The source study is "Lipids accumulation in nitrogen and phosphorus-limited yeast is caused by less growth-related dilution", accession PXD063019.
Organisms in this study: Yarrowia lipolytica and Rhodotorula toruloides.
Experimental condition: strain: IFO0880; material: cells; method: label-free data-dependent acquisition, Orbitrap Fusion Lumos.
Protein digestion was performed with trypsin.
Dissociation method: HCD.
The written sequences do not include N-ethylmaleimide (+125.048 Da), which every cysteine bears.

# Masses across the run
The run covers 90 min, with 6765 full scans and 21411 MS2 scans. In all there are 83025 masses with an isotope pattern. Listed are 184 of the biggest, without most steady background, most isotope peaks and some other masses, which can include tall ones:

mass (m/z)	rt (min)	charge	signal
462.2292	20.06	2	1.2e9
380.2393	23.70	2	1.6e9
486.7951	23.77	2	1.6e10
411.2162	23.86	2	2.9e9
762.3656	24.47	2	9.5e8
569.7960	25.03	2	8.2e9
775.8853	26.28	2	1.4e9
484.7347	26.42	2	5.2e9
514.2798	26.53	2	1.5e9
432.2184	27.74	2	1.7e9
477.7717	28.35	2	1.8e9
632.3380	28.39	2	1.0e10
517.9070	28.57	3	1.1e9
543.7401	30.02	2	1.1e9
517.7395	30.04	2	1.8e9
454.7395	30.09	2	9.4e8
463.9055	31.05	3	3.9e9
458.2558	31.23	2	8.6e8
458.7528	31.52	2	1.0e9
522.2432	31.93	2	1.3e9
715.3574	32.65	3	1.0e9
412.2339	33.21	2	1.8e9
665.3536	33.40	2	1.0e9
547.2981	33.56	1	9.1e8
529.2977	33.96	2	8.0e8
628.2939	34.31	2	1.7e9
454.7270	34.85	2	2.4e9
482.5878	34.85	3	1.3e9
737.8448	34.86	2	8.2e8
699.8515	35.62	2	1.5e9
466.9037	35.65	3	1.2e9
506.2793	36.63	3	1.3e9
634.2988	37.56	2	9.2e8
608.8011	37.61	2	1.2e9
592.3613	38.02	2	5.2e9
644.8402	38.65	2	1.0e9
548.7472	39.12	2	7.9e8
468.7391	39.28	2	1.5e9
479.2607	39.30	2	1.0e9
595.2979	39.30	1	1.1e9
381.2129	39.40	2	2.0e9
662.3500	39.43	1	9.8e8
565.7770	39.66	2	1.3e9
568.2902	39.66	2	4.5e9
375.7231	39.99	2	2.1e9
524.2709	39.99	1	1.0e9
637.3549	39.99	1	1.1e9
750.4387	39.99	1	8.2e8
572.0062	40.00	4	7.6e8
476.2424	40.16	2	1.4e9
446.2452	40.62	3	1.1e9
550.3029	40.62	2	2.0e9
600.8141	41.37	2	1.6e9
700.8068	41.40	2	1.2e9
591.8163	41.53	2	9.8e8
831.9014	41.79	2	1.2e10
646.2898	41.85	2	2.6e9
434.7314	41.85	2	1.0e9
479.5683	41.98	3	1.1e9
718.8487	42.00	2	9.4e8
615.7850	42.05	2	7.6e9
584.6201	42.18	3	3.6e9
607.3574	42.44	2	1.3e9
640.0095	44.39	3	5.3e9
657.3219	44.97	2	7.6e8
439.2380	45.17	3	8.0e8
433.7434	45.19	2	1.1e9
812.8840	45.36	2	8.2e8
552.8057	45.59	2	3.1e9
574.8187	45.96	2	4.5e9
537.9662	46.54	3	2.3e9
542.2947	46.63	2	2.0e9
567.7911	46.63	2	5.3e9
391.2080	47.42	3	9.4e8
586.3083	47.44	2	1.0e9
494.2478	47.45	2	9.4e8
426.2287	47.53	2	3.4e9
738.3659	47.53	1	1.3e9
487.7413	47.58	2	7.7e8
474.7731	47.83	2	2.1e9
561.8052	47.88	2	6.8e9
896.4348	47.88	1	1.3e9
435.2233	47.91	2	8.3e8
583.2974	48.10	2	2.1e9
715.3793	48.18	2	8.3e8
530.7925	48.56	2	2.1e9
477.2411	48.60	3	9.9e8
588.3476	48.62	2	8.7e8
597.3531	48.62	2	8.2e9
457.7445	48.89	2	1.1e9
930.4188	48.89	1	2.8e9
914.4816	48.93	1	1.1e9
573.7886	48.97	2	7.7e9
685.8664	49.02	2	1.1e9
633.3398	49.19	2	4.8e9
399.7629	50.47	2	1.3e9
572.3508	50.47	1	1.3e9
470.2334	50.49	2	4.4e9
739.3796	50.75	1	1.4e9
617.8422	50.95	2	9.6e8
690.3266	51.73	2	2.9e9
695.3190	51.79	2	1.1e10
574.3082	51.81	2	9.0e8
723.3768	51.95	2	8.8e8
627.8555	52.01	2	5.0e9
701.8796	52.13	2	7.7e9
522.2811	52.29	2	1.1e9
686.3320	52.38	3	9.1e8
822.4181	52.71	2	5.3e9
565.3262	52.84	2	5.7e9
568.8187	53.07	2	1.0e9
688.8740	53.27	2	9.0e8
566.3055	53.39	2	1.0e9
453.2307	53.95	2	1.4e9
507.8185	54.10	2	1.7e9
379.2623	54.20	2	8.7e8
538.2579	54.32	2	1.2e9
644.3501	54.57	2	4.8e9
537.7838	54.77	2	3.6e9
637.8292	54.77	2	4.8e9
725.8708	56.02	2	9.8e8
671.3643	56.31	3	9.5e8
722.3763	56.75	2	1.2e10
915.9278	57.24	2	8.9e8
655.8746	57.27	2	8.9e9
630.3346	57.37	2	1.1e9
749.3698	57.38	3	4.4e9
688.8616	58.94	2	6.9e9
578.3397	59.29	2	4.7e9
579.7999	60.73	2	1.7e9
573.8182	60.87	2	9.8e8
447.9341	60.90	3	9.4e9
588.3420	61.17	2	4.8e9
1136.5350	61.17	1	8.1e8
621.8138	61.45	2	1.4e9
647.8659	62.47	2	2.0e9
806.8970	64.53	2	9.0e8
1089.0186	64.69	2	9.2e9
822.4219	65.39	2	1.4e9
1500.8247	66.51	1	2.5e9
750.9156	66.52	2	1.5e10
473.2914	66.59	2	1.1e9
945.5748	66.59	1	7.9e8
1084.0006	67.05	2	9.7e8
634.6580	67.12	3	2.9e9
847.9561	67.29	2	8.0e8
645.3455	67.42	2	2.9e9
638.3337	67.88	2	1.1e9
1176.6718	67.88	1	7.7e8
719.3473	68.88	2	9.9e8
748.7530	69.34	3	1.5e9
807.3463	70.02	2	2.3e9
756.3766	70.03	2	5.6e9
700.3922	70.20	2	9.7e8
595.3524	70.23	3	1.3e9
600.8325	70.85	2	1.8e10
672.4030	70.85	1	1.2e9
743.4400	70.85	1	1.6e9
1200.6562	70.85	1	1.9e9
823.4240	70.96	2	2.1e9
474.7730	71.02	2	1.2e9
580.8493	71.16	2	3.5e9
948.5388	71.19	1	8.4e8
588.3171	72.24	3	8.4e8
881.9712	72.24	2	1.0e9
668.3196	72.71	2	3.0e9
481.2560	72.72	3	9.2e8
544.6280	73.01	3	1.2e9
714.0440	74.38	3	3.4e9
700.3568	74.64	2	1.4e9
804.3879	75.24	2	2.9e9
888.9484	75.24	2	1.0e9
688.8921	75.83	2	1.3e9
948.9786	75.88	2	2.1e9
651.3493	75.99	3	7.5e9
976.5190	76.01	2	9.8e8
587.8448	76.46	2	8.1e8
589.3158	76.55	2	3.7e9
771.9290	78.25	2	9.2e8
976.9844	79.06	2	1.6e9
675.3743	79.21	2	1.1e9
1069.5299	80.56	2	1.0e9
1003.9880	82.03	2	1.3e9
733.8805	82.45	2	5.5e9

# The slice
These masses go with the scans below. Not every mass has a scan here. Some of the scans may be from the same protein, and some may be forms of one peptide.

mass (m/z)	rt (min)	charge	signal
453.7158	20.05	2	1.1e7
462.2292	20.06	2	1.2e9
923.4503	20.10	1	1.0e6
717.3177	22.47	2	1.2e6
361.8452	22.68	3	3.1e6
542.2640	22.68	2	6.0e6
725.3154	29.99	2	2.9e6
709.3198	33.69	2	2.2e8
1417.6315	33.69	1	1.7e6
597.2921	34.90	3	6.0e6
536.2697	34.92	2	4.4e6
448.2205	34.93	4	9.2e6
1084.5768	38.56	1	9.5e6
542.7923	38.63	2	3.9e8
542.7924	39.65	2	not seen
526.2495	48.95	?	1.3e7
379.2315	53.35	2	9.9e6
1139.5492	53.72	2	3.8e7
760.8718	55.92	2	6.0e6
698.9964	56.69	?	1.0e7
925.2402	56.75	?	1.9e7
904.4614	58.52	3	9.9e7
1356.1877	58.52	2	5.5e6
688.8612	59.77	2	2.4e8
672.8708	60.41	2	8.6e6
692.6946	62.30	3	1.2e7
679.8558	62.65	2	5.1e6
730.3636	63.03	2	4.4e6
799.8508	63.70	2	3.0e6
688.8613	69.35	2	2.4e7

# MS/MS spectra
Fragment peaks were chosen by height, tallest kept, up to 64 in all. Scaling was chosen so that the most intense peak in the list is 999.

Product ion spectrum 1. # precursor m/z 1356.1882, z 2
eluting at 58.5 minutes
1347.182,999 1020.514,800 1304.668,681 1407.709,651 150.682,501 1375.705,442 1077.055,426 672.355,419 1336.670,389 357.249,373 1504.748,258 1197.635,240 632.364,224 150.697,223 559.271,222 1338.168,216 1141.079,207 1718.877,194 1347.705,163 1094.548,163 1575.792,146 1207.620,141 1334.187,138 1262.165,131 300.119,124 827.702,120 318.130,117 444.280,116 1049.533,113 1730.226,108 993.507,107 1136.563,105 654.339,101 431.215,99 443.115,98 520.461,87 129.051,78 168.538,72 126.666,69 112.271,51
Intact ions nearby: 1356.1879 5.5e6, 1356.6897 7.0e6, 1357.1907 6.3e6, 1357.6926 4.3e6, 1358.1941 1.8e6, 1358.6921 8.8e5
Ions assigned: 300.119 = b3-18, 318.130 = b3, 357.249 = y3, 431.215 = b4, 444.280 = y4, 559.271 = b5, 632.364 = y6, 654.339 = b6-18, 672.355 = b6, 993.507 = b9, 1020.514 = y21(2+), 1049.533 = y11, 1077.055 = y22(2+), 1094.548 = b10, 1136.563 = y12, 1141.079 = y23(2+), 1197.635 = y24(2+), 1207.620 = b11, 1262.165 = y25(2+), 1304.668 = y14, 1336.670 = b12, 1347.182 = parent-18(2+), 1375.705 = y15, 1407.709 = b13, 1504.748 = b14, 1575.792 = b15, 1718.877 = y18
Rank 1: TSEIQLPSHTLEAPASSTSAASTSPLK
Estimated confidence: confident
Source protein: Citrate synthase (FGENESH: predicted gene_15.240, A0A0K3CQ20)

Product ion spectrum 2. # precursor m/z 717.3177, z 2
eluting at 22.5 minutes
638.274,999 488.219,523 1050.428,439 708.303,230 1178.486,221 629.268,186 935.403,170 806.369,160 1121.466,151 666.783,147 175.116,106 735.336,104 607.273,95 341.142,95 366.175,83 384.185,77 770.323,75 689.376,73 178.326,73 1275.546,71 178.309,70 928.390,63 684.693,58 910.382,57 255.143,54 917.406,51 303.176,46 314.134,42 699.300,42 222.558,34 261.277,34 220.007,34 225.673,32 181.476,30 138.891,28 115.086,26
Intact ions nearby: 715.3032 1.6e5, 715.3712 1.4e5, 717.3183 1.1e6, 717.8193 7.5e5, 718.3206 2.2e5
Ions assigned: 175.116 = y1, 341.142 = internal PGAD, 366.175 = b5-18, 384.185 = b5, 488.219 = y3-18, 607.273 = y4, 629.268 = y11-18(2+), 638.274 = y11(2+), 666.783 = y12(2+), 708.303 = parent-18(2+), 735.336 = y5, 806.369 = y6, 910.382 = b10-18, 917.406 = y7-18, 928.390 = b10, 935.403 = y7, 1050.428 = y8, 1121.466 = y9, 1178.486 = y10, 1275.546 = y11
Rank 1: TGPGADEAQTW[+15.9949]ER
Estimated confidence: likely
Source protein: BY PROTMAP: gi|472581792|gb|EMS19507.1| translation initiation factor eIF-4B [Rhodosporidium toruloides NP11] gi|647402528|emb|CDR48761.1| RHTO0S20e00826g1_1 [Rhodosporidium toruloides] (FGENESH: predicted gene_15.31, A0A0K3CMK3), if the peptide is right

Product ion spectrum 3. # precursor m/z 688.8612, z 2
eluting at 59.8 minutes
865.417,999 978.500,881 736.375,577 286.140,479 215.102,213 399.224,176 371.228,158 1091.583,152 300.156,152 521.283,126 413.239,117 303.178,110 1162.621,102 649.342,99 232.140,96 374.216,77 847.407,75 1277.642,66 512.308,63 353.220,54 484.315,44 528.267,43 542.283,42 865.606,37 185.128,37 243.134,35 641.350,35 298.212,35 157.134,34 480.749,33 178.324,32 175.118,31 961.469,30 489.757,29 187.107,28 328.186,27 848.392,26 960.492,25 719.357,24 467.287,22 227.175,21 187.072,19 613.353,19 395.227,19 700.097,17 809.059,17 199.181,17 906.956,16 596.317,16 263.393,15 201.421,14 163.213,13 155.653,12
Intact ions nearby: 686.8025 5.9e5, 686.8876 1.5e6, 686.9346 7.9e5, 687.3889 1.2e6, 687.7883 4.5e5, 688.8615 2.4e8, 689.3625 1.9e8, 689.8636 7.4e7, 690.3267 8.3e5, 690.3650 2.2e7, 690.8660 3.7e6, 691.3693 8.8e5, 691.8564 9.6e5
Ions assigned: 157.134 = internal AL-28, 175.118 = y1, 185.128 = internal AL, 187.072 = internal DA, 187.107 = a2, 199.181 = internal LL-28, 215.102 = b2, 227.175 = internal LL, 232.140 = y2, 243.134 = internal LE, 286.140 = b3, 298.212 = internal ALL, 300.156 = internal DAL, 303.178 = y3, 371.228 = a4, 374.216 = y4, 399.224 = b4, 413.239 = internal DALL, 480.749 = y9-18(2+), 484.315 = a5, 489.757 = y9(2+), 512.308 = b5, 521.283 = y5, 613.353 = a6, 641.350 = b6, 649.342 = y6, 736.375 = y7, 847.407 = y8-18, 848.392 = y8-17, 865.417 = y8, 960.492 = y9-18, 961.469 = y9-17, 978.500 = y9, 1091.583 = y10, 1162.621 = y11, 1277.642 = y12
Rank 1: VDALLESQFAAGR
Estimated confidence: confident
Source protein: 40S ribosomal protein S8 (RHTO0S_10e04632g, A0A061BDN5)

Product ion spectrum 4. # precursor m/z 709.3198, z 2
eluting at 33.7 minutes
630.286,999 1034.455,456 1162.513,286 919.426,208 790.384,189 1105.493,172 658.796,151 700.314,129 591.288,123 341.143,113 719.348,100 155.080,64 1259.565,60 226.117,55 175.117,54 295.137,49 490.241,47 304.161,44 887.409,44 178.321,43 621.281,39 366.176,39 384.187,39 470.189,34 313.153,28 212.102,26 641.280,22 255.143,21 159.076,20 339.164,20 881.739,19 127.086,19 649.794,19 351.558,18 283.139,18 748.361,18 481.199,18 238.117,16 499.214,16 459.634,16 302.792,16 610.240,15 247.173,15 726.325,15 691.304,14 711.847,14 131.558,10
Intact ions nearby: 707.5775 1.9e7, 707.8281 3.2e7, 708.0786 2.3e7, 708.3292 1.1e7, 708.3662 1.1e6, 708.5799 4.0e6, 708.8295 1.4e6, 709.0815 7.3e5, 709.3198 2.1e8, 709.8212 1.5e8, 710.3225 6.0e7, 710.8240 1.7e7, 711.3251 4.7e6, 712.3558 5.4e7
Ions assigned: 127.086 = internal GP-28, 155.080 = internal GP, 159.076 = b2, 175.117 = y1, 212.102 = internal GPG, 226.117 = internal PGA, 238.117 = b3-18, 283.139 = internal GPGA, 295.137 = b4-18, 304.161 = y2, 313.153 = b4, 341.143 = internal PGAD, 366.176 = b5-18, 384.187 = b5, 470.189 = internal PGADE, 481.199 = b6-18, 490.241 = y3, 499.214 = b6, 591.288 = y4, 621.281 = y11-18(2+), 630.286 = y11(2+), 649.794 = y12-18(2+), 658.796 = y12(2+), 700.314 = parent-18(2+), 719.348 = y5, 790.384 = y6, 919.426 = y7, 1034.455 = y8, 1105.493 = y9, 1162.513 = y10, 1259.565 = y11
Rank 1: TGPGADEAQTWER
Estimated confidence: confident
Source protein: BY PROTMAP: gi|472581792|gb|EMS19507.1| translation initiation factor eIF-4B [Rhodosporidium toruloides NP11] gi|647402528|emb|CDR48761.1| RHTO0S20e00826g1_1 [Rhodosporidium toruloides] (FGENESH: predicted gene_15.31, A0A0K3CMK3)

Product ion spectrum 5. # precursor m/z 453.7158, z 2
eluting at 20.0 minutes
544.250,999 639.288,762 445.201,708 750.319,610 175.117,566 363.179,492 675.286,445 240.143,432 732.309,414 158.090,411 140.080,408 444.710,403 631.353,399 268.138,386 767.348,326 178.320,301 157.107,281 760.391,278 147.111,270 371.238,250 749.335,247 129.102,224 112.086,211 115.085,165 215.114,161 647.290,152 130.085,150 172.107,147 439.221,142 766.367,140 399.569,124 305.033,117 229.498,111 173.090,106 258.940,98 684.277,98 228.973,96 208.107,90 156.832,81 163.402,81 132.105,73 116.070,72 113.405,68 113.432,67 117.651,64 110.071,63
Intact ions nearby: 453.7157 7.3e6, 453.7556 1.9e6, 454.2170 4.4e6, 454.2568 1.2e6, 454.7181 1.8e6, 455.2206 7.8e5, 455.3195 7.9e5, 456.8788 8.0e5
Ions assigned: 112.086 = imm(R-17), 157.107 = y1-18, 158.090 = y1-17, 175.117 = y1, 215.114 = y2-17, 240.143 = a2, 268.138 = b2, 363.179 = y3, 444.710 = parent-18(2+), 445.201 = parent-17(2+), 544.250 = b4, 639.288 = y5, 647.290 = a5, 675.286 = b5, 732.309 = b6, 750.319 = y6
Rank 1: RQ[-17.0265]FEMGR
Estimated confidence: likely
Source protein: 40S ribosomal protein S8 (RHTO0S_10e04632g, A0A061BDN5), if the peptide is right

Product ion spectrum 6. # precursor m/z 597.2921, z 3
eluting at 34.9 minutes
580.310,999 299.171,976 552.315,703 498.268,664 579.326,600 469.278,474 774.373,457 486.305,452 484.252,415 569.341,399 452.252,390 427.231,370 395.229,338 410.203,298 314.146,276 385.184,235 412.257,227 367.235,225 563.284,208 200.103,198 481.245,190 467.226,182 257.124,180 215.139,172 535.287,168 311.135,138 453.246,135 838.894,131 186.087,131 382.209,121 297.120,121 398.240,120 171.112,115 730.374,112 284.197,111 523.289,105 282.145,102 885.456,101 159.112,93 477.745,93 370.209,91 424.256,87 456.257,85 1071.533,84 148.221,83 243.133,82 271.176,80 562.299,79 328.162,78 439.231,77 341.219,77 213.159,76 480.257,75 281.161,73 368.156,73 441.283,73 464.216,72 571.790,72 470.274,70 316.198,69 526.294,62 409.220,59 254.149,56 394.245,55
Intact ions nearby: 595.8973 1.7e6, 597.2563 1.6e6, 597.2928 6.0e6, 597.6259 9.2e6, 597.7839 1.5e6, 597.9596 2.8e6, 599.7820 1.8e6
Ions assigned: 215.139 = a2, 243.133 = b2, 571.790 = y10(2+), 774.373 = y14(2+), 838.894 = y15(2+), 885.456 = y8, 1071.533 = y9
Rank 1: LESGNFAWGSEHATRK
Estimated confidence: probable
Source protein: 40S ribosomal protein S8 (RHTO0S_10e04632g, A0A061BDN5)

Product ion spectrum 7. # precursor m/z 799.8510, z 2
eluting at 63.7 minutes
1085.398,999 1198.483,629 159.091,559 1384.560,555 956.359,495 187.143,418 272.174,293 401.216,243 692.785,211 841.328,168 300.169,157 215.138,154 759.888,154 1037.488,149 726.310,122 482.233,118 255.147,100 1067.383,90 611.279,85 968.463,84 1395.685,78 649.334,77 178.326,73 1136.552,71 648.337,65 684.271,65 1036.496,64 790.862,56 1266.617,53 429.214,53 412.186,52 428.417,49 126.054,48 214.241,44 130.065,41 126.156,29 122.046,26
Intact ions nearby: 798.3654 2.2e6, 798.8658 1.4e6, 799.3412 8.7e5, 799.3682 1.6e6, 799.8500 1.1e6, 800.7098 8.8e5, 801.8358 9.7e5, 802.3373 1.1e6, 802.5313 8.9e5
Ions assigned: 159.091 = imm(W), 187.143 = a2, 215.138 = b2, 272.174 = internal IW-28, 300.169 = internal IW, 401.216 = b3, 429.214 = internal WLE, 482.233 = y4, 611.279 = y5, 684.271 = y11-17(2+), 692.785 = y11(2+), 726.310 = y6, 841.328 = y7, 956.359 = y8, 1067.383 = y9-18, 1085.398 = y9, 1198.483 = y10, 1384.560 = y11
Rank 1: TIWLEDDDESYGR
Estimated confidence: confident
Source protein: Citrate synthase (FGENESH: predicted gene_15.240, A0A0K3CQ20)

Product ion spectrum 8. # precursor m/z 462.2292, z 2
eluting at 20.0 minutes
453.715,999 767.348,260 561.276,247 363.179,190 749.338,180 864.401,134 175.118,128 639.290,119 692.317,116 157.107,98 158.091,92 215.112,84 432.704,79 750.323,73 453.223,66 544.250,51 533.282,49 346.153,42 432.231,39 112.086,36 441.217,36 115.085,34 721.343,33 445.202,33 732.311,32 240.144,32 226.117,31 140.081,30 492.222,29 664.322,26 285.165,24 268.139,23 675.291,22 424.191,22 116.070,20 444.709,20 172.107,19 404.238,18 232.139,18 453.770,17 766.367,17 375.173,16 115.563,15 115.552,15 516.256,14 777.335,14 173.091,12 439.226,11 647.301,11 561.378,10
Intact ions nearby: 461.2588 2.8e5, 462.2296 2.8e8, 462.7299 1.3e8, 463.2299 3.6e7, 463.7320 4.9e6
Ions assigned: 112.086 = imm(R-17), 157.107 = y1-18, 158.091 = y1-17, 175.118 = y1, 215.112 = y2-17, 232.139 = y2, 268.139 = b2-17, 285.165 = b2, 346.153 = y3-17, 363.179 = y3, 375.173 = b6(2+), 404.238 = a3, 432.231 = b3, 453.223 = parent-18(2+), 453.715 = parent-17(2+), 492.222 = y4, 533.282 = a4, 544.250 = b4-17, 561.276 = b4, 639.290 = y5, 664.322 = a5, 675.291 = b5-17, 692.317 = b5, 721.343 = a6, 732.311 = b6-17, 749.338 = b6, 750.323 = y6-17, 767.348 = y6
Rank 1: RQFEMGR
Estimated confidence: confident
Source protein: 40S ribosomal protein S8 (RHTO0S_10e04632g, A0A061BDN5)

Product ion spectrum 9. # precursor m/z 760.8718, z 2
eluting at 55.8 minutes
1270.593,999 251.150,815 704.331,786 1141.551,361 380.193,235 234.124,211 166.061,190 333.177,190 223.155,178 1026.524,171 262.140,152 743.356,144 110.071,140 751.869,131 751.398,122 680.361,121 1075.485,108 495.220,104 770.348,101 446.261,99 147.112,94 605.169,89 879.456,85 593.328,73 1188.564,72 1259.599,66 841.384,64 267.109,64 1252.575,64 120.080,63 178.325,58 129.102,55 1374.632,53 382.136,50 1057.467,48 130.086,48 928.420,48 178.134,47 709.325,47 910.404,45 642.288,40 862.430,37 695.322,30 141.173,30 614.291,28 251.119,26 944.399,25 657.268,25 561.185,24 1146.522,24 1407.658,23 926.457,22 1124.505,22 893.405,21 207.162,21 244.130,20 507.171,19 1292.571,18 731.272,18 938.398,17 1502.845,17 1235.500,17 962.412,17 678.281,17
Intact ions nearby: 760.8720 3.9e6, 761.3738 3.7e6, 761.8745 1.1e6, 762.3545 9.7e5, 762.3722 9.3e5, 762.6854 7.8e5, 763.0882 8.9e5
Ions assigned: 110.071 = imm(H), 120.080 = imm(F), 129.102 = y1-18, 130.086 = y1-17, 147.112 = y1, 223.155 = a2, 244.130 = y2-18, 251.150 = b2, 262.140 = y2, 267.109 = internal HE, 333.177 = y3, 380.193 = b3, 382.136 = internal HED, 446.261 = y4, 495.220 = b4, 593.328 = y5, 614.291 = a5, 642.288 = b5, 680.361 = y6, 695.322 = y12-18(2+), 704.331 = y12(2+), 751.398 = y7, 751.869 = parent-18(2+), 770.348 = b6, 841.384 = b7, 862.430 = y8-17, 879.456 = y8, 910.404 = b8-18, 928.420 = b8, 1026.524 = y9, 1057.467 = b9-18, 1075.485 = b9, 1141.551 = y10, 1188.564 = b10, 1252.575 = y11-18, 1259.599 = b11, 1270.593 = y11, 1374.632 = b12, 1407.658 = y12
Rank 1: LHEDFQASFLADK
Estimated confidence: confident
Source protein: ABC transporter (AAT19DRAFT_14111, A0A2T0AAR4)

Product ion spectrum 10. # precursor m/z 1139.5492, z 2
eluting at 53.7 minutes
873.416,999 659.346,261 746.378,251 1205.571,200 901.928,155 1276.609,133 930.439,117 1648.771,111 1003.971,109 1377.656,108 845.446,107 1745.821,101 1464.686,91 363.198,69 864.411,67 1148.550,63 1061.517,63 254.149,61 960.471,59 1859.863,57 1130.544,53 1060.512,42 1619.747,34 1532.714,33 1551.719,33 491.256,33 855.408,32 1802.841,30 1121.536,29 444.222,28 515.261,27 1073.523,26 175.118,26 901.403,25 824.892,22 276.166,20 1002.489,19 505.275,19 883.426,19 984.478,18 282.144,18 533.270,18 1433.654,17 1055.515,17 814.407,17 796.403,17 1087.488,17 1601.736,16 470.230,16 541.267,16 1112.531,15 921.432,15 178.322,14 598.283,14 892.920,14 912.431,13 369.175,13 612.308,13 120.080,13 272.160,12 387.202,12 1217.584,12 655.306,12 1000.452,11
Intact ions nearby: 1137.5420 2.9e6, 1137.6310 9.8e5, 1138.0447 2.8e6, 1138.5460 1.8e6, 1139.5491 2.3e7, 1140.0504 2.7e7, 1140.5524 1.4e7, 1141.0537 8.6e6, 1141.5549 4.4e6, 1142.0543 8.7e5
Ions assigned: 120.080 = imm(F), 175.118 = y1, 254.149 = b3-18, 272.160 = b3, 276.166 = y2, 282.144 = internal PPS, 363.198 = y3, 369.175 = internal PPSS, 491.256 = y4, 505.275 = a6, 515.261 = b6-18, 533.270 = b6, 612.308 = b7-18, 659.346 = y6, 746.378 = y7, 796.403 = b9-18, 814.407 = b9, 824.892 = y17(2+), 845.446 = y8, 864.411 = y18-18(2+), 873.416 = y18(2+), 883.426 = b10-18, 892.920 = y19-18(2+), 901.928 = y19(2+), 921.432 = y20-18(2+), 930.439 = y20(2+), 960.471 = y9, 984.478 = b11-18, 1002.489 = b11, 1003.971 = y21(2+), 1055.515 = b12-18, 1060.512 = y22(2+), 1061.517 = y10, 1073.523 = b12, 1112.531 = b13-18, 1130.544 = b13, 1148.550 = y11, 1205.571 = y12, 1217.584 = b14, 1276.609 = y13, 1377.656 = y14, 1433.654 = b16, 1464.686 = y15, 1532.714 = b17, 1551.719 = y16, 1601.736 = b18-18, 1619.747 = b18, 1648.771 = y17, 1745.821 = y18, 1802.841 = y19, 1859.863 = y20
Rank 1: ASLFGGPPSSTAGSTDVSPAQSTR
Estimated confidence: confident
Source protein: Transport protein Avl9-domain containing protein (FGENESH: predicted gene_6.254, A0A0K3CJU6)

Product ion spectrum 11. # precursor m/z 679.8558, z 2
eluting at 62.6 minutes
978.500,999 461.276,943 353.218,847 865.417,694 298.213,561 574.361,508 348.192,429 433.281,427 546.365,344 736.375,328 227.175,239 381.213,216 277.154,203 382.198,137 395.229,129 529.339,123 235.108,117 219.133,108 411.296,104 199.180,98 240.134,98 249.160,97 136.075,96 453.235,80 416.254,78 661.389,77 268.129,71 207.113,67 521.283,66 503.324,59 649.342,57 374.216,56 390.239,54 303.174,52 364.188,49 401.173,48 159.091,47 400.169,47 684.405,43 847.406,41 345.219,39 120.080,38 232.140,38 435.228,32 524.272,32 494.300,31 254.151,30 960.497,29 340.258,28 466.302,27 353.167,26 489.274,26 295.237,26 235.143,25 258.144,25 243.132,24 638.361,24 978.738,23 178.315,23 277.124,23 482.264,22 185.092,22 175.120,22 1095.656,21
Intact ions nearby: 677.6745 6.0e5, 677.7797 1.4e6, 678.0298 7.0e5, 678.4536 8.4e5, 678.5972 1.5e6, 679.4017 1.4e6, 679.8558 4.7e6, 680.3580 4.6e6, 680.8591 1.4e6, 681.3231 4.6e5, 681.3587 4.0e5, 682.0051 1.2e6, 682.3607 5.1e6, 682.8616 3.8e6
Relative to scan 3, this peptide measures about 18.01 Da lighter. The peaks in common include scan 3's y2, y3, y4, y5, y6, y7, y8 and y9. Moved by the same mass: scan 3's b3 to 268.129, b4 to 381.213, b5 to 494.300.
Ions assigned: 120.080 = imm(F), 175.120 = y1, 232.140 = y2, 240.134 = a3, 268.129 = b3, 298.213 = internal ALL, 303.174 = y3, 353.218 = a4, 374.216 = y4, 381.213 = b4, 395.229 = internal D[-18.0106]ALL, 466.302 = a5, 494.300 = b5, 521.283 = y5, 649.342 = y6, 736.375 = y7, 847.406 = y8-18, 865.417 = y8, 960.497 = y9-18, 978.500 = y9
Rank 1: VD[-18.0106]ALLESQFAAGR
Estimated confidence: probable
Source protein: 40S ribosomal protein S8 (RHTO0S_10e04632g, A0A061BDN5)

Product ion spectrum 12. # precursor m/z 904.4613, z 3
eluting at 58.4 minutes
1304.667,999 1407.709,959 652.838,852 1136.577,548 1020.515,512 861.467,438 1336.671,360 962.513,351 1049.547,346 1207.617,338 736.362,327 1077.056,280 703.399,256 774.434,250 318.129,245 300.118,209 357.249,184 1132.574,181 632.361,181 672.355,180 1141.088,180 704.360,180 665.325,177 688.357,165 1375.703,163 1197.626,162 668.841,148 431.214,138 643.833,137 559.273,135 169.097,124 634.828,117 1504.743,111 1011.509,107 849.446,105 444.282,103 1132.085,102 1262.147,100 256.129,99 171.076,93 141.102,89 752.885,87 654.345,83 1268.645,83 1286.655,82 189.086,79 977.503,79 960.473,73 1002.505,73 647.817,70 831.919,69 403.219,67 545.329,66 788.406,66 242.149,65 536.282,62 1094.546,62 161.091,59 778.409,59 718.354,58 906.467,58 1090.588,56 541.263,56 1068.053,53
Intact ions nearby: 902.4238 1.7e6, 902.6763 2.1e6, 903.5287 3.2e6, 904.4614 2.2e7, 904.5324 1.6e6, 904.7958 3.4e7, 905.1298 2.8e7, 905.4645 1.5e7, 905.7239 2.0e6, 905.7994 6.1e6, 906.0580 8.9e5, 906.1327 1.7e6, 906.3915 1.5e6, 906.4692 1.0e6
The same neutral mass as scan 1, in a different charge state and at about the same time. Shared peaks include scan 1's y12, y14, y15, y21(2+), y22(2+), y23(2+), y24(2+) and y25(2+).
Ions assigned: 141.102 = internal AP-28, 161.091 = a2, 169.097 = internal AP, 171.076 = b2-18, 189.086 = b2, 242.149 = internal IQ, 256.129 = internal PAS, 300.118 = b3-18, 318.129 = b3, 357.249 = y3, 403.219 = a4, 431.214 = b4, 444.282 = y4, 536.282 = internal PSHTL, 541.263 = b5-18, 545.329 = y5, 559.273 = b5, 632.361 = y6, 643.833 = y14-18(2+), 652.838 = y14(2+), 654.345 = b6-18, 665.325 = internal PSHTLE, 668.841 = b12(2+), 672.355 = b6, 688.357 = y15(2+), 703.399 = y7, 704.360 = b13(2+), 752.885 = b14(2+), 774.434 = y8, 788.406 = b15(2+), 831.919 = b16(2+), 861.467 = y9, 960.473 = b19-18(2+), 962.513 = y10, 1011.509 = y21-18(2+), 1020.515 = y21(2+), 1049.547 = y11, 1068.053 = y22-18(2+), 1077.056 = y22(2+), 1094.546 = b10, 1132.085 = y23-18(2+), 1132.574 = y23-17(2+), 1136.577 = y12, 1141.088 = y23(2+), 1197.626 = y24(2+), 1262.147 = y25(2+), 1286.655 = y14-18, 1304.667 = y14, 1336.671 = b12, 1375.703 = y15, 1407.709 = b13
Rank 1: TSEIQLPSHTLEAPASSTSAASTSPLK
Estimated confidence: confident
Source protein: Citrate synthase (FGENESH: predicted gene_15.240, A0A0K3CQ20)

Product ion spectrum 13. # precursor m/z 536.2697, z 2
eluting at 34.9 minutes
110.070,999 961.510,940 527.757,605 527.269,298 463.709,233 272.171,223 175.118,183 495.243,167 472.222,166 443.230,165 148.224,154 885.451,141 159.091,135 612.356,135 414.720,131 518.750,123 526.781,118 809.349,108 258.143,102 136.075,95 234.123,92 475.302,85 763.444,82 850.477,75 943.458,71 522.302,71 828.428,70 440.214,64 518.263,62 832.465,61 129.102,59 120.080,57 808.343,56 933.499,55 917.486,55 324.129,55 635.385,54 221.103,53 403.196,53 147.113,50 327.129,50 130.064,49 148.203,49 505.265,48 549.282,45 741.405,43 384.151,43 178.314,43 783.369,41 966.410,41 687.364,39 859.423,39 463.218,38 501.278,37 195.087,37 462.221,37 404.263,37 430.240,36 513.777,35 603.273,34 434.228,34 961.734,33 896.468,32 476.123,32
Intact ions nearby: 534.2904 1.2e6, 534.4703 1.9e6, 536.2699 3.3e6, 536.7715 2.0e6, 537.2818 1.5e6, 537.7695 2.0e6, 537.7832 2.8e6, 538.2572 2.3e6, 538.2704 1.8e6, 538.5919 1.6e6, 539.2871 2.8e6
Ions assigned: 110.070 = imm(H), 129.102 = y1-18, 147.113 = y1, 159.091 = imm(W), 404.263 = y3, 414.720 = y7(2+), 434.228 = y8-18(2+), 443.230 = y8(2+), 463.218 = b8(2+), 475.302 = y4, 527.269 = parent-18(2+), 527.757 = parent-17(2+), 612.356 = y5, 741.405 = y6, 828.428 = y7, 885.451 = y8
Rank 1: WGSEHATRK
Estimated confidence: confident
Source protein: 40S ribosomal protein S8 (RHTO0S_10e04632g, A0A061BDN5)

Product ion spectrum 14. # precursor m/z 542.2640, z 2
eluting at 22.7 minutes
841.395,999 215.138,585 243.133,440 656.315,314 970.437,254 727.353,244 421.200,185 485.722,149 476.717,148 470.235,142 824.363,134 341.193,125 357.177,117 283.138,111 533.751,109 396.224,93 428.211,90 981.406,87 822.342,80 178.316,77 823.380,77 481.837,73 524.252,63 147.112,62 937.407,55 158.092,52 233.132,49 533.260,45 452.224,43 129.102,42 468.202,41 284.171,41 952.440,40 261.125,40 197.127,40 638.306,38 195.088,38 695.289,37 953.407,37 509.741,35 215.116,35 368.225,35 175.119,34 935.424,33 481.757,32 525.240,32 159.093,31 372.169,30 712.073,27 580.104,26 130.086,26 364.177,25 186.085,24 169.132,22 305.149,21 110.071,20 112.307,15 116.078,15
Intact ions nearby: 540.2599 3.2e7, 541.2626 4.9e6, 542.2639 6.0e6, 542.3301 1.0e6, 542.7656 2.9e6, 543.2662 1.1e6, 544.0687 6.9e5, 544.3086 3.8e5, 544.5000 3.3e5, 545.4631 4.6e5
Ions assigned: 110.071 = imm(H), 129.102 = y1-18, 130.086 = y1-17, 147.112 = y1, 158.092 = internal NA-28, 159.093 = imm(W), 186.085 = internal NA, 195.088 = internal GH, 215.138 = a2, 243.133 = b2, 284.171 = y2, 341.193 = y3, 357.177 = b3, 364.177 = y6(2+), 372.169 = internal NAW, 421.200 = y7(2+), 428.211 = b4, 452.224 = y4-18, 470.235 = y4, 476.717 = y8-18(2+), 485.722 = y8(2+), 533.260 = parent-18(2+), 533.751 = parent-17(2+), 638.306 = y5-18, 656.315 = y5, 727.353 = y6, 823.380 = y7-18, 824.363 = y7-17, 841.395 = y7, 937.407 = b8, 953.407 = y8-17, 970.437 = y8
Rank 1: LENAWEGHK
Estimated confidence: confident
Source protein: BY PROTMAP: gi|647400532|emb|CDR46091.1| RHTO0S12e00210g1_1 [Rhodosporidium toruloides] (FGENESH: predicted gene_14.264, A0A0K3CPF1)

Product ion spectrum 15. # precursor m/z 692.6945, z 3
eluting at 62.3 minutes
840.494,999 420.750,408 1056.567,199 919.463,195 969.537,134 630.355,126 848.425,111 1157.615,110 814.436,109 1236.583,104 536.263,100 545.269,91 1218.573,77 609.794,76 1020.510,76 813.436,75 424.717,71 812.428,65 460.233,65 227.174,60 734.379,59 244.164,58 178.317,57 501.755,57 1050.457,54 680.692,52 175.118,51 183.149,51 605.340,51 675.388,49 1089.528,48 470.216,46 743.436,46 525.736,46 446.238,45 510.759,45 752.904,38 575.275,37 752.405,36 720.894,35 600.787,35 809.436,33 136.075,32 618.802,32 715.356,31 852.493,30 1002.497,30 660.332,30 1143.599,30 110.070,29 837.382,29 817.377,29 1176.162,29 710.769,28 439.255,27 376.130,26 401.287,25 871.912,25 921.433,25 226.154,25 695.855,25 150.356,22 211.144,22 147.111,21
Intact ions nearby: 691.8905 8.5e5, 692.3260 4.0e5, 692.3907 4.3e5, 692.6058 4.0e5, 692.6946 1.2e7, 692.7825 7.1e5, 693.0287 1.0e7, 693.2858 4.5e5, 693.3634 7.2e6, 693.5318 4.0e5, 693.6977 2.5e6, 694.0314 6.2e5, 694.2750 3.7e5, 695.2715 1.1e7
Ions assigned: 110.070 = imm(H), 175.118 = y1, 183.149 = a2, 211.144 = b2, 227.174 = internal LI, 401.287 = y3, 420.750 = y7(2+), 424.717 = b9(2+), 460.233 = b10(2+), 501.755 = b11-18(2+), 510.759 = b11(2+), 545.269 = b12-18(2+), 605.340 = b6, 609.794 = b13-18(2+), 618.802 = b13(2+), 630.355 = y5, 734.379 = b7, 743.436 = y6, 840.494 = y7, 848.425 = b9, 919.463 = b10, 969.537 = y8, 1002.497 = b11-18, 1020.510 = b11, 1056.567 = y9, 1089.528 = b12-18, 1157.615 = y10, 1218.573 = b13-18, 1236.583 = b13
Rank 1: PIHSGIEGGATSEPLNDLIR
Estimated confidence: confident
Source protein: BY PROTMAP: gi|647400532|emb|CDR46091.1| RHTO0S12e00210g1_1 [Rhodosporidium toruloides] (FGENESH: predicted gene_14.264, A0A0K3CPF1)

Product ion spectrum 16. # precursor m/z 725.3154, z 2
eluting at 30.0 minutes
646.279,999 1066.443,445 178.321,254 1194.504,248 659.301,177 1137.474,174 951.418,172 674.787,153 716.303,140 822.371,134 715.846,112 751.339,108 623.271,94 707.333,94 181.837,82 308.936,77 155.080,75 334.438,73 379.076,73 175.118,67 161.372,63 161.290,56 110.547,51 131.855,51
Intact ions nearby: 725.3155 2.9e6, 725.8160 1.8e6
Relative to scan 4, this peptide measures about 31.99 Da heavier. Recurring here: scan 4's y1. Moved by the same mass: scan 4's y4 to 623.271, y5 to 751.339, y6 to 822.371, y7 to 951.418, y8 to 1066.443.
Ions assigned: 155.080 = internal GP, 175.118 = y1, 623.271 = y4, 646.279 = y11(2+), 674.787 = y12(2+), 716.303 = parent-18(2+), 751.339 = y5, 822.371 = y6, 951.418 = y7, 1066.443 = y8, 1137.474 = y9, 1194.504 = y10
Rank 1: TGPGADEAQTW[+31.9898]ER
Estimated confidence: probable
Source protein: BY PROTMAP: gi|472581792|gb|EMS19507.1| translation initiation factor eIF-4B [Rhodosporidium toruloides NP11] gi|647402528|emb|CDR48761.1| RHTO0S20e00826g1_1 [Rhodosporidium toruloides] (FGENESH: predicted gene_15.31, A0A0K3CMK3)

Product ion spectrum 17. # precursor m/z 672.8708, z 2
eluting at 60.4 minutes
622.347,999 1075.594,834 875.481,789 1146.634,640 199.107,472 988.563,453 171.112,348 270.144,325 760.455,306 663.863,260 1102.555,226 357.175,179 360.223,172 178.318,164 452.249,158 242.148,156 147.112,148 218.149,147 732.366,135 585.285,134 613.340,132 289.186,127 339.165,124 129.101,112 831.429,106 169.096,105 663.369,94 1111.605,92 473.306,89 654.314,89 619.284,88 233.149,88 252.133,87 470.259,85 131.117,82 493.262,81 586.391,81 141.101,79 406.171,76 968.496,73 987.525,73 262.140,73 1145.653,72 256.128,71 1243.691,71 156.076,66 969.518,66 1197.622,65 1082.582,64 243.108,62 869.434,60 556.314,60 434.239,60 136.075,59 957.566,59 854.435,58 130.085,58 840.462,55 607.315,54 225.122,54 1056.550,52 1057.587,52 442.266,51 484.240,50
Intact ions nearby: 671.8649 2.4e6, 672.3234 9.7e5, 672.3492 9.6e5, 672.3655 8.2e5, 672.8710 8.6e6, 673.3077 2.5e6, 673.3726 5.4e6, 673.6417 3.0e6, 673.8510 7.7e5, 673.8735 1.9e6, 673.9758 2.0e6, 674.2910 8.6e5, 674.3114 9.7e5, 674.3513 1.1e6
Ions assigned: 129.101 = y1-18, 130.085 = y1-17, 141.101 = internal PA-28, 147.112 = y1, 169.096 = internal PA, 171.112 = a2, 199.107 = b2, 218.149 = y2, 242.148 = a3, 252.133 = b3-18, 256.128 = internal PAS, 270.144 = b3, 289.186 = y3, 339.165 = b4-18, 357.175 = b4, 360.223 = y4, 442.266 = a5, 452.249 = b5-18, 470.259 = b5, 473.306 = y5, 484.240 = internal PASLD, 585.285 = b6, 586.391 = y6, 613.340 = y13-18(2+), 622.347 = y13(2+), 663.863 = parent-18(2+), 760.455 = y8, 875.481 = y9, 988.563 = y10, 1056.550 = b11, 1057.587 = y11-18, 1075.594 = y11, 1146.634 = y12, 1243.691 = y13
Rank 1: TPASLDSSILAAAK
Estimated confidence: confident
Source protein: BY PROTMAP: gi|342320869|gb|EGU12807.1| Proteophosphoglycan ppg4 [Rhodotorula glutinis ATCC 204091] (FGENESH: predicted gene_5.139, A0A0K3CCU6)

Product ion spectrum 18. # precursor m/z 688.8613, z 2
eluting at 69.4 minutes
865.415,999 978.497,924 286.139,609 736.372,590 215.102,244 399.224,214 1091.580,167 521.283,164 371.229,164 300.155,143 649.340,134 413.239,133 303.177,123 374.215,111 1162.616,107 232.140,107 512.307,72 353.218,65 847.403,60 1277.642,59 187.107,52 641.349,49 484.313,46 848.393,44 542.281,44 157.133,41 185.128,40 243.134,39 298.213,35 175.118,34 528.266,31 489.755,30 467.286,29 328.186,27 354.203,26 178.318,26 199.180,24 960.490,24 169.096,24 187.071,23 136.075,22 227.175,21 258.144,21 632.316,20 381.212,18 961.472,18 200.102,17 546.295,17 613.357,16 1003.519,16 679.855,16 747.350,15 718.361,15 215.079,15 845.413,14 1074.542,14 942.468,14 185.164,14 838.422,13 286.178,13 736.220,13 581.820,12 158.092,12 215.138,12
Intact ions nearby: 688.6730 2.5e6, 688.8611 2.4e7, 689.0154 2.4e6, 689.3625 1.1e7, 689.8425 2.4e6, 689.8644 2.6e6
The same precursor as scan 3, but 10 min later. Shared peaks include that scan's y6, y7, y8, y9, y9(2+), y10, y11 and y12.
Ions assigned: 157.133 = internal AL-28, 158.092 = y1-17, 175.118 = y1, 185.128 = internal AL, 187.071 = internal DA, 187.107 = a2, 199.180 = internal LL-28, 200.102 = internal AAG, 215.102 = b2, 215.138 = internal LE-28, 227.175 = internal LL, 232.140 = y2, 243.134 = internal LE, 258.144 = a3, 286.139 = b3, 298.213 = internal ALL, 300.155 = internal DAL, 303.177 = y3, 371.229 = a4, 374.215 = y4, 381.212 = b4-18, 399.224 = b4, 413.239 = internal DALL, 484.313 = a5, 489.755 = y9(2+), 512.307 = b5, 521.283 = y5, 546.295 = y10(2+), 613.357 = a6, 632.316 = y6-17, 641.349 = b6, 649.340 = y6, 679.855 = parent-18(2+), 718.361 = y7-18, 736.372 = y7, 838.422 = b8-18, 847.403 = y8-18, 848.393 = y8-17, 865.415 = y8, 960.490 = y9-18, 961.472 = y9-17, 978.497 = y9, 1074.542 = b10, 1091.580 = y10, 1162.616 = y11, 1277.642 = y12
Rank 1: VDALLESQFAAGR
Estimated confidence: confident
Source protein: 40S ribosomal protein S8 (RHTO0S_10e04632g, A0A061BDN5)

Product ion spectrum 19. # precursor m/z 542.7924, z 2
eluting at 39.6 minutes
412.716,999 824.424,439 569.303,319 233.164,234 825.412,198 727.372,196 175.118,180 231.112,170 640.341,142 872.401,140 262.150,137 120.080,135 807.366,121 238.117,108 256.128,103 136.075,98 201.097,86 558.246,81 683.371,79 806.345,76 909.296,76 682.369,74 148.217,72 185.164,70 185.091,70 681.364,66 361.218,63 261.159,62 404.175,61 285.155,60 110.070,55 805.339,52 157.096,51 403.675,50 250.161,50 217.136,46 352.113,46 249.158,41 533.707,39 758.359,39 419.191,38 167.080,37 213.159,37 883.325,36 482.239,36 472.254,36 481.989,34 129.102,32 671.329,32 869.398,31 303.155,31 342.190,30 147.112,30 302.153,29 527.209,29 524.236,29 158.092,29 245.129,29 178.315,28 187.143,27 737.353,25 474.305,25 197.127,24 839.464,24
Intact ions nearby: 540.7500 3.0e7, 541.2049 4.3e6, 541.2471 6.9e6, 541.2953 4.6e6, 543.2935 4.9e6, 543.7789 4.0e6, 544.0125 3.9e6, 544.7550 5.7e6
Ions assigned: 120.080 = imm(F), 157.096 = internal PS-28, 158.092 = y1-17, 167.080 = internal PS-18, 175.118 = y1, 185.091 = internal PS, 233.164 = a2, 238.117 = internal PSA-18, 256.128 = internal PSA, 261.159 = b2, 285.155 = y5(2+), 412.716 = y8(2+), 472.254 = y4, 569.303 = y5, 640.341 = y6, 727.372 = y7, 824.424 = y8
Rank 1: FIPSAPPAER
Estimated confidence: probable
Source protein: BY PROTMAP: gi|472581792|gb|EMS19507.1| translation initiation factor eIF-4B [Rhodosporidium toruloides NP11] gi|647402528|emb|CDR48761.1| RHTO0S20e00826g1_1 [Rhodosporidium toruloides] (FGENESH: predicted gene_15.31, A0A0K3CMK3)

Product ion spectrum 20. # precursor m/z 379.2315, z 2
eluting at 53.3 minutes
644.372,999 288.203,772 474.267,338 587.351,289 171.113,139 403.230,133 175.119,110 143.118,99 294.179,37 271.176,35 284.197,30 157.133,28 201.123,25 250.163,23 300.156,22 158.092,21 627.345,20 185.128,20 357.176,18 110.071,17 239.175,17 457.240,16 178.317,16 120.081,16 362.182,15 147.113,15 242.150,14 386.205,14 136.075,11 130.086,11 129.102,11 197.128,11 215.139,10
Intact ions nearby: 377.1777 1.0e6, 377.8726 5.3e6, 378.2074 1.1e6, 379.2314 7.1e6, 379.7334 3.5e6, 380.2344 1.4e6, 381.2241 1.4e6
Ions assigned: 143.118 = a2, 157.133 = internal LA-28, 158.092 = y1-17, 171.113 = b2, 175.119 = y1, 185.128 = internal LA, 242.150 = internal GLA, 271.176 = y2-17, 284.197 = b3, 288.203 = y2, 294.179 = y5(2+), 300.156 = internal LAD, 357.176 = internal GLAD, 386.205 = y3-17, 403.230 = y3, 457.240 = y4-17, 474.267 = y4, 587.351 = y5, 627.345 = y6-17, 644.372 = y6
Rank 1: LGLADLR
Estimated confidence: confident
Source protein: ABC transporter (AAT19DRAFT_14111, A0A2T0AAR4)

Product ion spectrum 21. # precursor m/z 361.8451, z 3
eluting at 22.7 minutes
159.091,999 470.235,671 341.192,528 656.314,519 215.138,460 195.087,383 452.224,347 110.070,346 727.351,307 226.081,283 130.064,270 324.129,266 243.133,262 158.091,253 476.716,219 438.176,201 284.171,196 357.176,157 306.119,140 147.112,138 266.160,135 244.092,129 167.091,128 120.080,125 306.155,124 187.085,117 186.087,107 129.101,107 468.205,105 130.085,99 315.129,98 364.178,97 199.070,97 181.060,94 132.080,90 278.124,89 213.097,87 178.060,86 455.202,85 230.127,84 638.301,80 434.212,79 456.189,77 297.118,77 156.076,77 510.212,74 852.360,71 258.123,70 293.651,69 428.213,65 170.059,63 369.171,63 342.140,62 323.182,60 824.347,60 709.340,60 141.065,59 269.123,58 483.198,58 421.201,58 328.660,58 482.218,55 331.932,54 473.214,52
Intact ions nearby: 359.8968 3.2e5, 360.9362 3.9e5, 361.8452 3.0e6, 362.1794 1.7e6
Same neutral mass as scan 14, at another charge and at about the same time. The peaks in common include that scan's y1, y2, y3, y4, y5, y6, y6(2+) and y7(2+).
Ions assigned: 110.070 = imm(H), 129.101 = y1-18, 130.085 = y1-17, 147.112 = y1, 158.091 = internal NA-28, 159.091 = imm(W), 167.091 = internal GH-28, 186.087 = internal NA, 195.087 = internal GH, 215.138 = a2, 226.081 = internal EN-18, 230.127 = internal AW-28, 243.133 = b2, 244.092 = internal EN, 258.123 = internal AW, 266.160 = y2-18, 284.171 = y2, 297.118 = internal ENA-18, 306.119 = internal EGH-18, 315.129 = internal ENA, 323.182 = y3-18, 324.129 = internal EGH, 328.660 = y5(2+), 341.192 = y3, 357.176 = b3, 364.178 = y6(2+), 421.201 = y7(2+), 428.213 = b4, 452.224 = y4-18, 470.235 = y4, 476.716 = y8-18(2+), 510.212 = internal WEGH, 638.301 = y5-18, 656.314 = y5, 709.340 = y6-18, 727.351 = y6
Rank 1: LENAWEGHK
Estimated confidence: confident
Source protein: BY PROTMAP: gi|647400532|emb|CDR46091.1| RHTO0S12e00210g1_1 [Rhodosporidium toruloides] (FGENESH: predicted gene_14.264, A0A0K3CPF1)

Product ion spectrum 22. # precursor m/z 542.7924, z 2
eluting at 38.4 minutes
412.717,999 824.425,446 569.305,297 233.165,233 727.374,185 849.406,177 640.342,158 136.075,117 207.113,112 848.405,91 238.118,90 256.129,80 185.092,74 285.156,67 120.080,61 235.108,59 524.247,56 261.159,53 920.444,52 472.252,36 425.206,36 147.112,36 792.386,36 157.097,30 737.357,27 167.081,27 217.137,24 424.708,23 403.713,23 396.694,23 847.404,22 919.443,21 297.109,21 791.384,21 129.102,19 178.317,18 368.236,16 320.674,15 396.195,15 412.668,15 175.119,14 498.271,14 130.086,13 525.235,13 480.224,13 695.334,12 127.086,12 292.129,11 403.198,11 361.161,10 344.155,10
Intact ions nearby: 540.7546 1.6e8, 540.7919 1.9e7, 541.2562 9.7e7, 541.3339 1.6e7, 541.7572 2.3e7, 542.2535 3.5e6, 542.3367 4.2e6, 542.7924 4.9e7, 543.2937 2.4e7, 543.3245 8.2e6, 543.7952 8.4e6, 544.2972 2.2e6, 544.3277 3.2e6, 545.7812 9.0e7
Same precursor as scan 19. The peaks in common include that scan's y1, y4, y5, y5(2+), y6, y7, y8 and y8(2+).
Ions assigned: 120.080 = imm(F), 157.097 = internal PS-28, 167.081 = internal PS-18, 175.119 = y1, 185.092 = internal PS, 233.165 = a2, 238.118 = internal PSA-18, 256.129 = internal PSA, 261.159 = b2, 285.156 = y5(2+), 320.674 = y6(2+), 403.713 = y8-18(2+), 412.717 = y8(2+), 472.252 = y4, 498.271 = b5-18, 569.305 = y5, 640.342 = y6, 727.374 = y7, 824.425 = y8
Rank 1: FIPSAPPAER
Estimated confidence: probable
Source protein: BY PROTMAP: gi|472581792|gb|EMS19507.1| translation initiation factor eIF-4B [Rhodosporidium toruloides NP11] gi|647402528|emb|CDR48761.1| RHTO0S20e00826g1_1 [Rhodosporidium toruloides] (FGENESH: predicted gene_15.31, A0A0K3CMK3)

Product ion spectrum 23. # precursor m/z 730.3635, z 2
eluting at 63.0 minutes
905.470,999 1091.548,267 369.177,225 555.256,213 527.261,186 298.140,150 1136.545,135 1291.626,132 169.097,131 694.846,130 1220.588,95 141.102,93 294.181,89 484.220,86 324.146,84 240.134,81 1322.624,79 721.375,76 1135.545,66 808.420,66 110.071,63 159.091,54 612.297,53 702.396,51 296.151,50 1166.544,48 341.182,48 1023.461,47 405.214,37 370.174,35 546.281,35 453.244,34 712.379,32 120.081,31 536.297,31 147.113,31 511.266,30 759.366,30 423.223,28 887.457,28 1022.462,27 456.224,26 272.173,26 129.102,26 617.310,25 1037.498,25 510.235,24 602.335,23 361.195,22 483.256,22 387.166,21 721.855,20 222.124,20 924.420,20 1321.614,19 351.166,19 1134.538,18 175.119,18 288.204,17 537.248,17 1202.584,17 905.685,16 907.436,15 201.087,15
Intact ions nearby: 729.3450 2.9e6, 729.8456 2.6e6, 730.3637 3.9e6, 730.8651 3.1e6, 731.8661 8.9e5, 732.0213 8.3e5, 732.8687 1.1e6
Ions assigned: 120.081 = imm(F), 129.102 = y1-18, 141.102 = a2, 147.113 = y1, 159.091 = imm(W), 169.097 = b2, 201.087 = internal AE, 222.124 = b3-18, 240.134 = b3, 294.181 = y2, 298.140 = internal PAE, 341.182 = a4, 351.166 = b4-18, 361.195 = y7(2+), 369.177 = b4, 370.174 = internal PSGGA, 387.166 = internal AEW, 405.214 = y3-18, 423.223 = y3, 453.244 = y9(2+), 483.256 = internal PSGGAI, 484.220 = internal PAEW, 527.261 = a5, 537.248 = b5-18, 546.281 = y10(2+), 555.256 = b5, 694.846 = y13(2+), 721.855 = parent-17(2+), 808.420 = y8, 887.457 = y9-18, 905.470 = y9, 924.420 = b10, 1037.498 = b11, 1091.548 = y10, 1166.544 = b12, 1202.584 = y11-18, 1220.588 = y11, 1291.626 = y12
Rank 1: APAEWPSGGAIEFK
Estimated confidence: confident
Source protein: ABC transporter (AAT19DRAFT_14111, A0A2T0AAR4)

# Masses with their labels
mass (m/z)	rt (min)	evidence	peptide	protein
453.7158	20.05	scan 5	RQ[-17.0265]FEMGR (uncertain)	40S ribosomal protein S8 (A0A061BDN5), if the peptide is right
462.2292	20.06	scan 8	RQFEMGR	40S ribosomal protein S8 (A0A061BDN5)
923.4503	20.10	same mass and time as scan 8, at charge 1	RQFEMGR	40S ribosomal protein S8 (A0A061BDN5)
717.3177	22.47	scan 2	TGPGADEAQTW[+15.9949]ER (uncertain)	BY PROTMAP: gi|472581792|gb|EMS19507.1| translation initiation factor eIF-4B [Rhodosporidium toruloides NP11] gi|647402528|emb|CDR48761.1| RHTO0S20e00826g1_1 [Rhodosporidium toruloides] (A0A0K3CMK3), if the peptide is right
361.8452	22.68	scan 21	LENAWEGHK	BY PROTMAP: gi|647400532|emb|CDR46091.1| RHTO0S12e00210g1_1 [Rhodosporidium toruloides] (A0A0K3CPF1)
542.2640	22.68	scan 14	LENAWEGHK	BY PROTMAP: gi|647400532|emb|CDR46091.1| RHTO0S12e00210g1_1 [Rhodosporidium toruloides] (A0A0K3CPF1)
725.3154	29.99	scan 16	TGPGADEAQTW[+31.9898]ER	BY PROTMAP: gi|472581792|gb|EMS19507.1| translation initiation factor eIF-4B [Rhodosporidium toruloides NP11] gi|647402528|emb|CDR48761.1| RHTO0S20e00826g1_1 [Rhodosporidium toruloides] (A0A0K3CMK3)
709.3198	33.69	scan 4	TGPGADEAQTWER	BY PROTMAP: gi|472581792|gb|EMS19507.1| translation initiation factor eIF-4B [Rhodosporidium toruloides NP11] gi|647402528|emb|CDR48761.1| RHTO0S20e00826g1_1 [Rhodosporidium toruloides] (A0A0K3CMK3)
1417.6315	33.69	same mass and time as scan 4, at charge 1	TGPGADEAQTWER	BY PROTMAP: gi|472581792|gb|EMS19507.1| translation initiation factor eIF-4B [Rhodosporidium toruloides NP11] gi|647402528|emb|CDR48761.1| RHTO0S20e00826g1_1 [Rhodosporidium toruloides] (A0A0K3CMK3)
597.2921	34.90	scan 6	LESGNFAWGSEHATRK	40S ribosomal protein S8 (A0A061BDN5)
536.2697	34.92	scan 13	WGSEHATRK	40S ribosomal protein S8 (A0A061BDN5)
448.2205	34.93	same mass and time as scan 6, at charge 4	LESGNFAWGSEHATRK	40S ribosomal protein S8 (A0A061BDN5)
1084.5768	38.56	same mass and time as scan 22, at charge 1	FIPSAPPAER	BY PROTMAP: gi|472581792|gb|EMS19507.1| translation initiation factor eIF-4B [Rhodosporidium toruloides NP11] gi|647402528|emb|CDR48761.1| RHTO0S20e00826g1_1 [Rhodosporidium toruloides] (A0A0K3CMK3)
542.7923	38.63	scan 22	FIPSAPPAER	BY PROTMAP: gi|472581792|gb|EMS19507.1| translation initiation factor eIF-4B [Rhodosporidium toruloides NP11] gi|647402528|emb|CDR48761.1| RHTO0S20e00826g1_1 [Rhodosporidium toruloides] (A0A0K3CMK3)
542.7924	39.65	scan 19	FIPSAPPAER	BY PROTMAP: gi|472581792|gb|EMS19507.1| translation initiation factor eIF-4B [Rhodosporidium toruloides NP11] gi|647402528|emb|CDR48761.1| RHTO0S20e00826g1_1 [Rhodosporidium toruloides] (A0A0K3CMK3)
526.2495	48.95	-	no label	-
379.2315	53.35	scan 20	LGLADLR	ABC transporter (A0A2T0AAR4)
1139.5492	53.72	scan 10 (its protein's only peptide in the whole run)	ASLFGGPPSSTAGSTDVSPAQSTR	Transport protein Avl9-domain containing protein (A0A0K3CJU6) (rests on one peptide)
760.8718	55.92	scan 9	LHEDFQASFLADK	ABC transporter (A0A2T0AAR4)
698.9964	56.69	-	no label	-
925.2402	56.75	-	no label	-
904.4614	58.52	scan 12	TSEIQLPSHTLEAPASSTSAASTSPLK	Citrate synthase (A0A0K3CQ20)
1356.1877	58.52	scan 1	TSEIQLPSHTLEAPASSTSAASTSPLK	Citrate synthase (A0A0K3CQ20)
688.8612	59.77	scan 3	VDALLESQFAAGR	40S ribosomal protein S8 (A0A061BDN5)
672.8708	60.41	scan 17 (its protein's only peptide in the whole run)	TPASLDSSILAAAK	BY PROTMAP: gi|342320869|gb|EGU12807.1| Proteophosphoglycan ppg4 [Rhodotorula glutinis ATCC 204091] (A0A0K3CCU6) (rests on one peptide)
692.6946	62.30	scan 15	PIHSGIEGGATSEPLNDLIR	BY PROTMAP: gi|647400532|emb|CDR46091.1| RHTO0S12e00210g1_1 [Rhodosporidium toruloides] (A0A0K3CPF1)
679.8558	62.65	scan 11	VD[-18.0106]ALLESQFAAGR	40S ribosomal protein S8 (A0A061BDN5)
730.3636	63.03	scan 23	APAEWPSGGAIEFK	ABC transporter (A0A2T0AAR4)
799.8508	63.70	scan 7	TIWLEDDDESYGR	Citrate synthase (A0A0K3CQ20)
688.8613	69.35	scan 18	VDALLESQFAAGR	40S ribosomal protein S8 (A0A061BDN5)

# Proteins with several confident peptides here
- Scans 1, 7 and 12: 2 peptides of Citrate synthase (FGENESH: predicted gene_15.240, A0A0K3CQ20). These scans cover residues 1139-1165 and 1243-1255 of its 1563 residues.
- Scans 3, 6, 8, 11, 13 and 18: 4 peptides of 40S ribosomal protein S8 (RHTO0S_10e04632g, A0A061BDN5). These scans cover residues 25-31, 60-75 and 158-170 of its 212 residues. Scan 5 may belong here too.
- Scans 4, 16, 19 and 22: 2 peptides of BY PROTMAP: gi|472581792|gb|EMS19507.1| translation initiation factor eIF-4B [Rhodosporidium toruloides NP11] gi|647402528|emb|CDR48761.1| RHTO0S20e00826g1_1 [Rhodosporidium toruloides] (FGENESH: predicted gene_15.31, A0A0K3CMK3). These scans cover residues 280-289 and 302-314 of its 501 residues. Scan 2 may belong here too.
- Scans 9, 20 and 23: 3 peptides of ABC transporter (AAT19DRAFT_14111, A0A2T0AAR4). These scans cover residues 118-130, 1196-1209 and 1274-1280 of its 1480 residues.
- Scans 14, 15 and 21: 2 peptides of BY PROTMAP: gi|647400532|emb|CDR46091.1| RHTO0S12e00210g1_1 [Rhodosporidium toruloides] (FGENESH: predicted gene_14.264, A0A0K3CPF1). These scans cover residues 516-524 and 782-801 of its 1030 residues.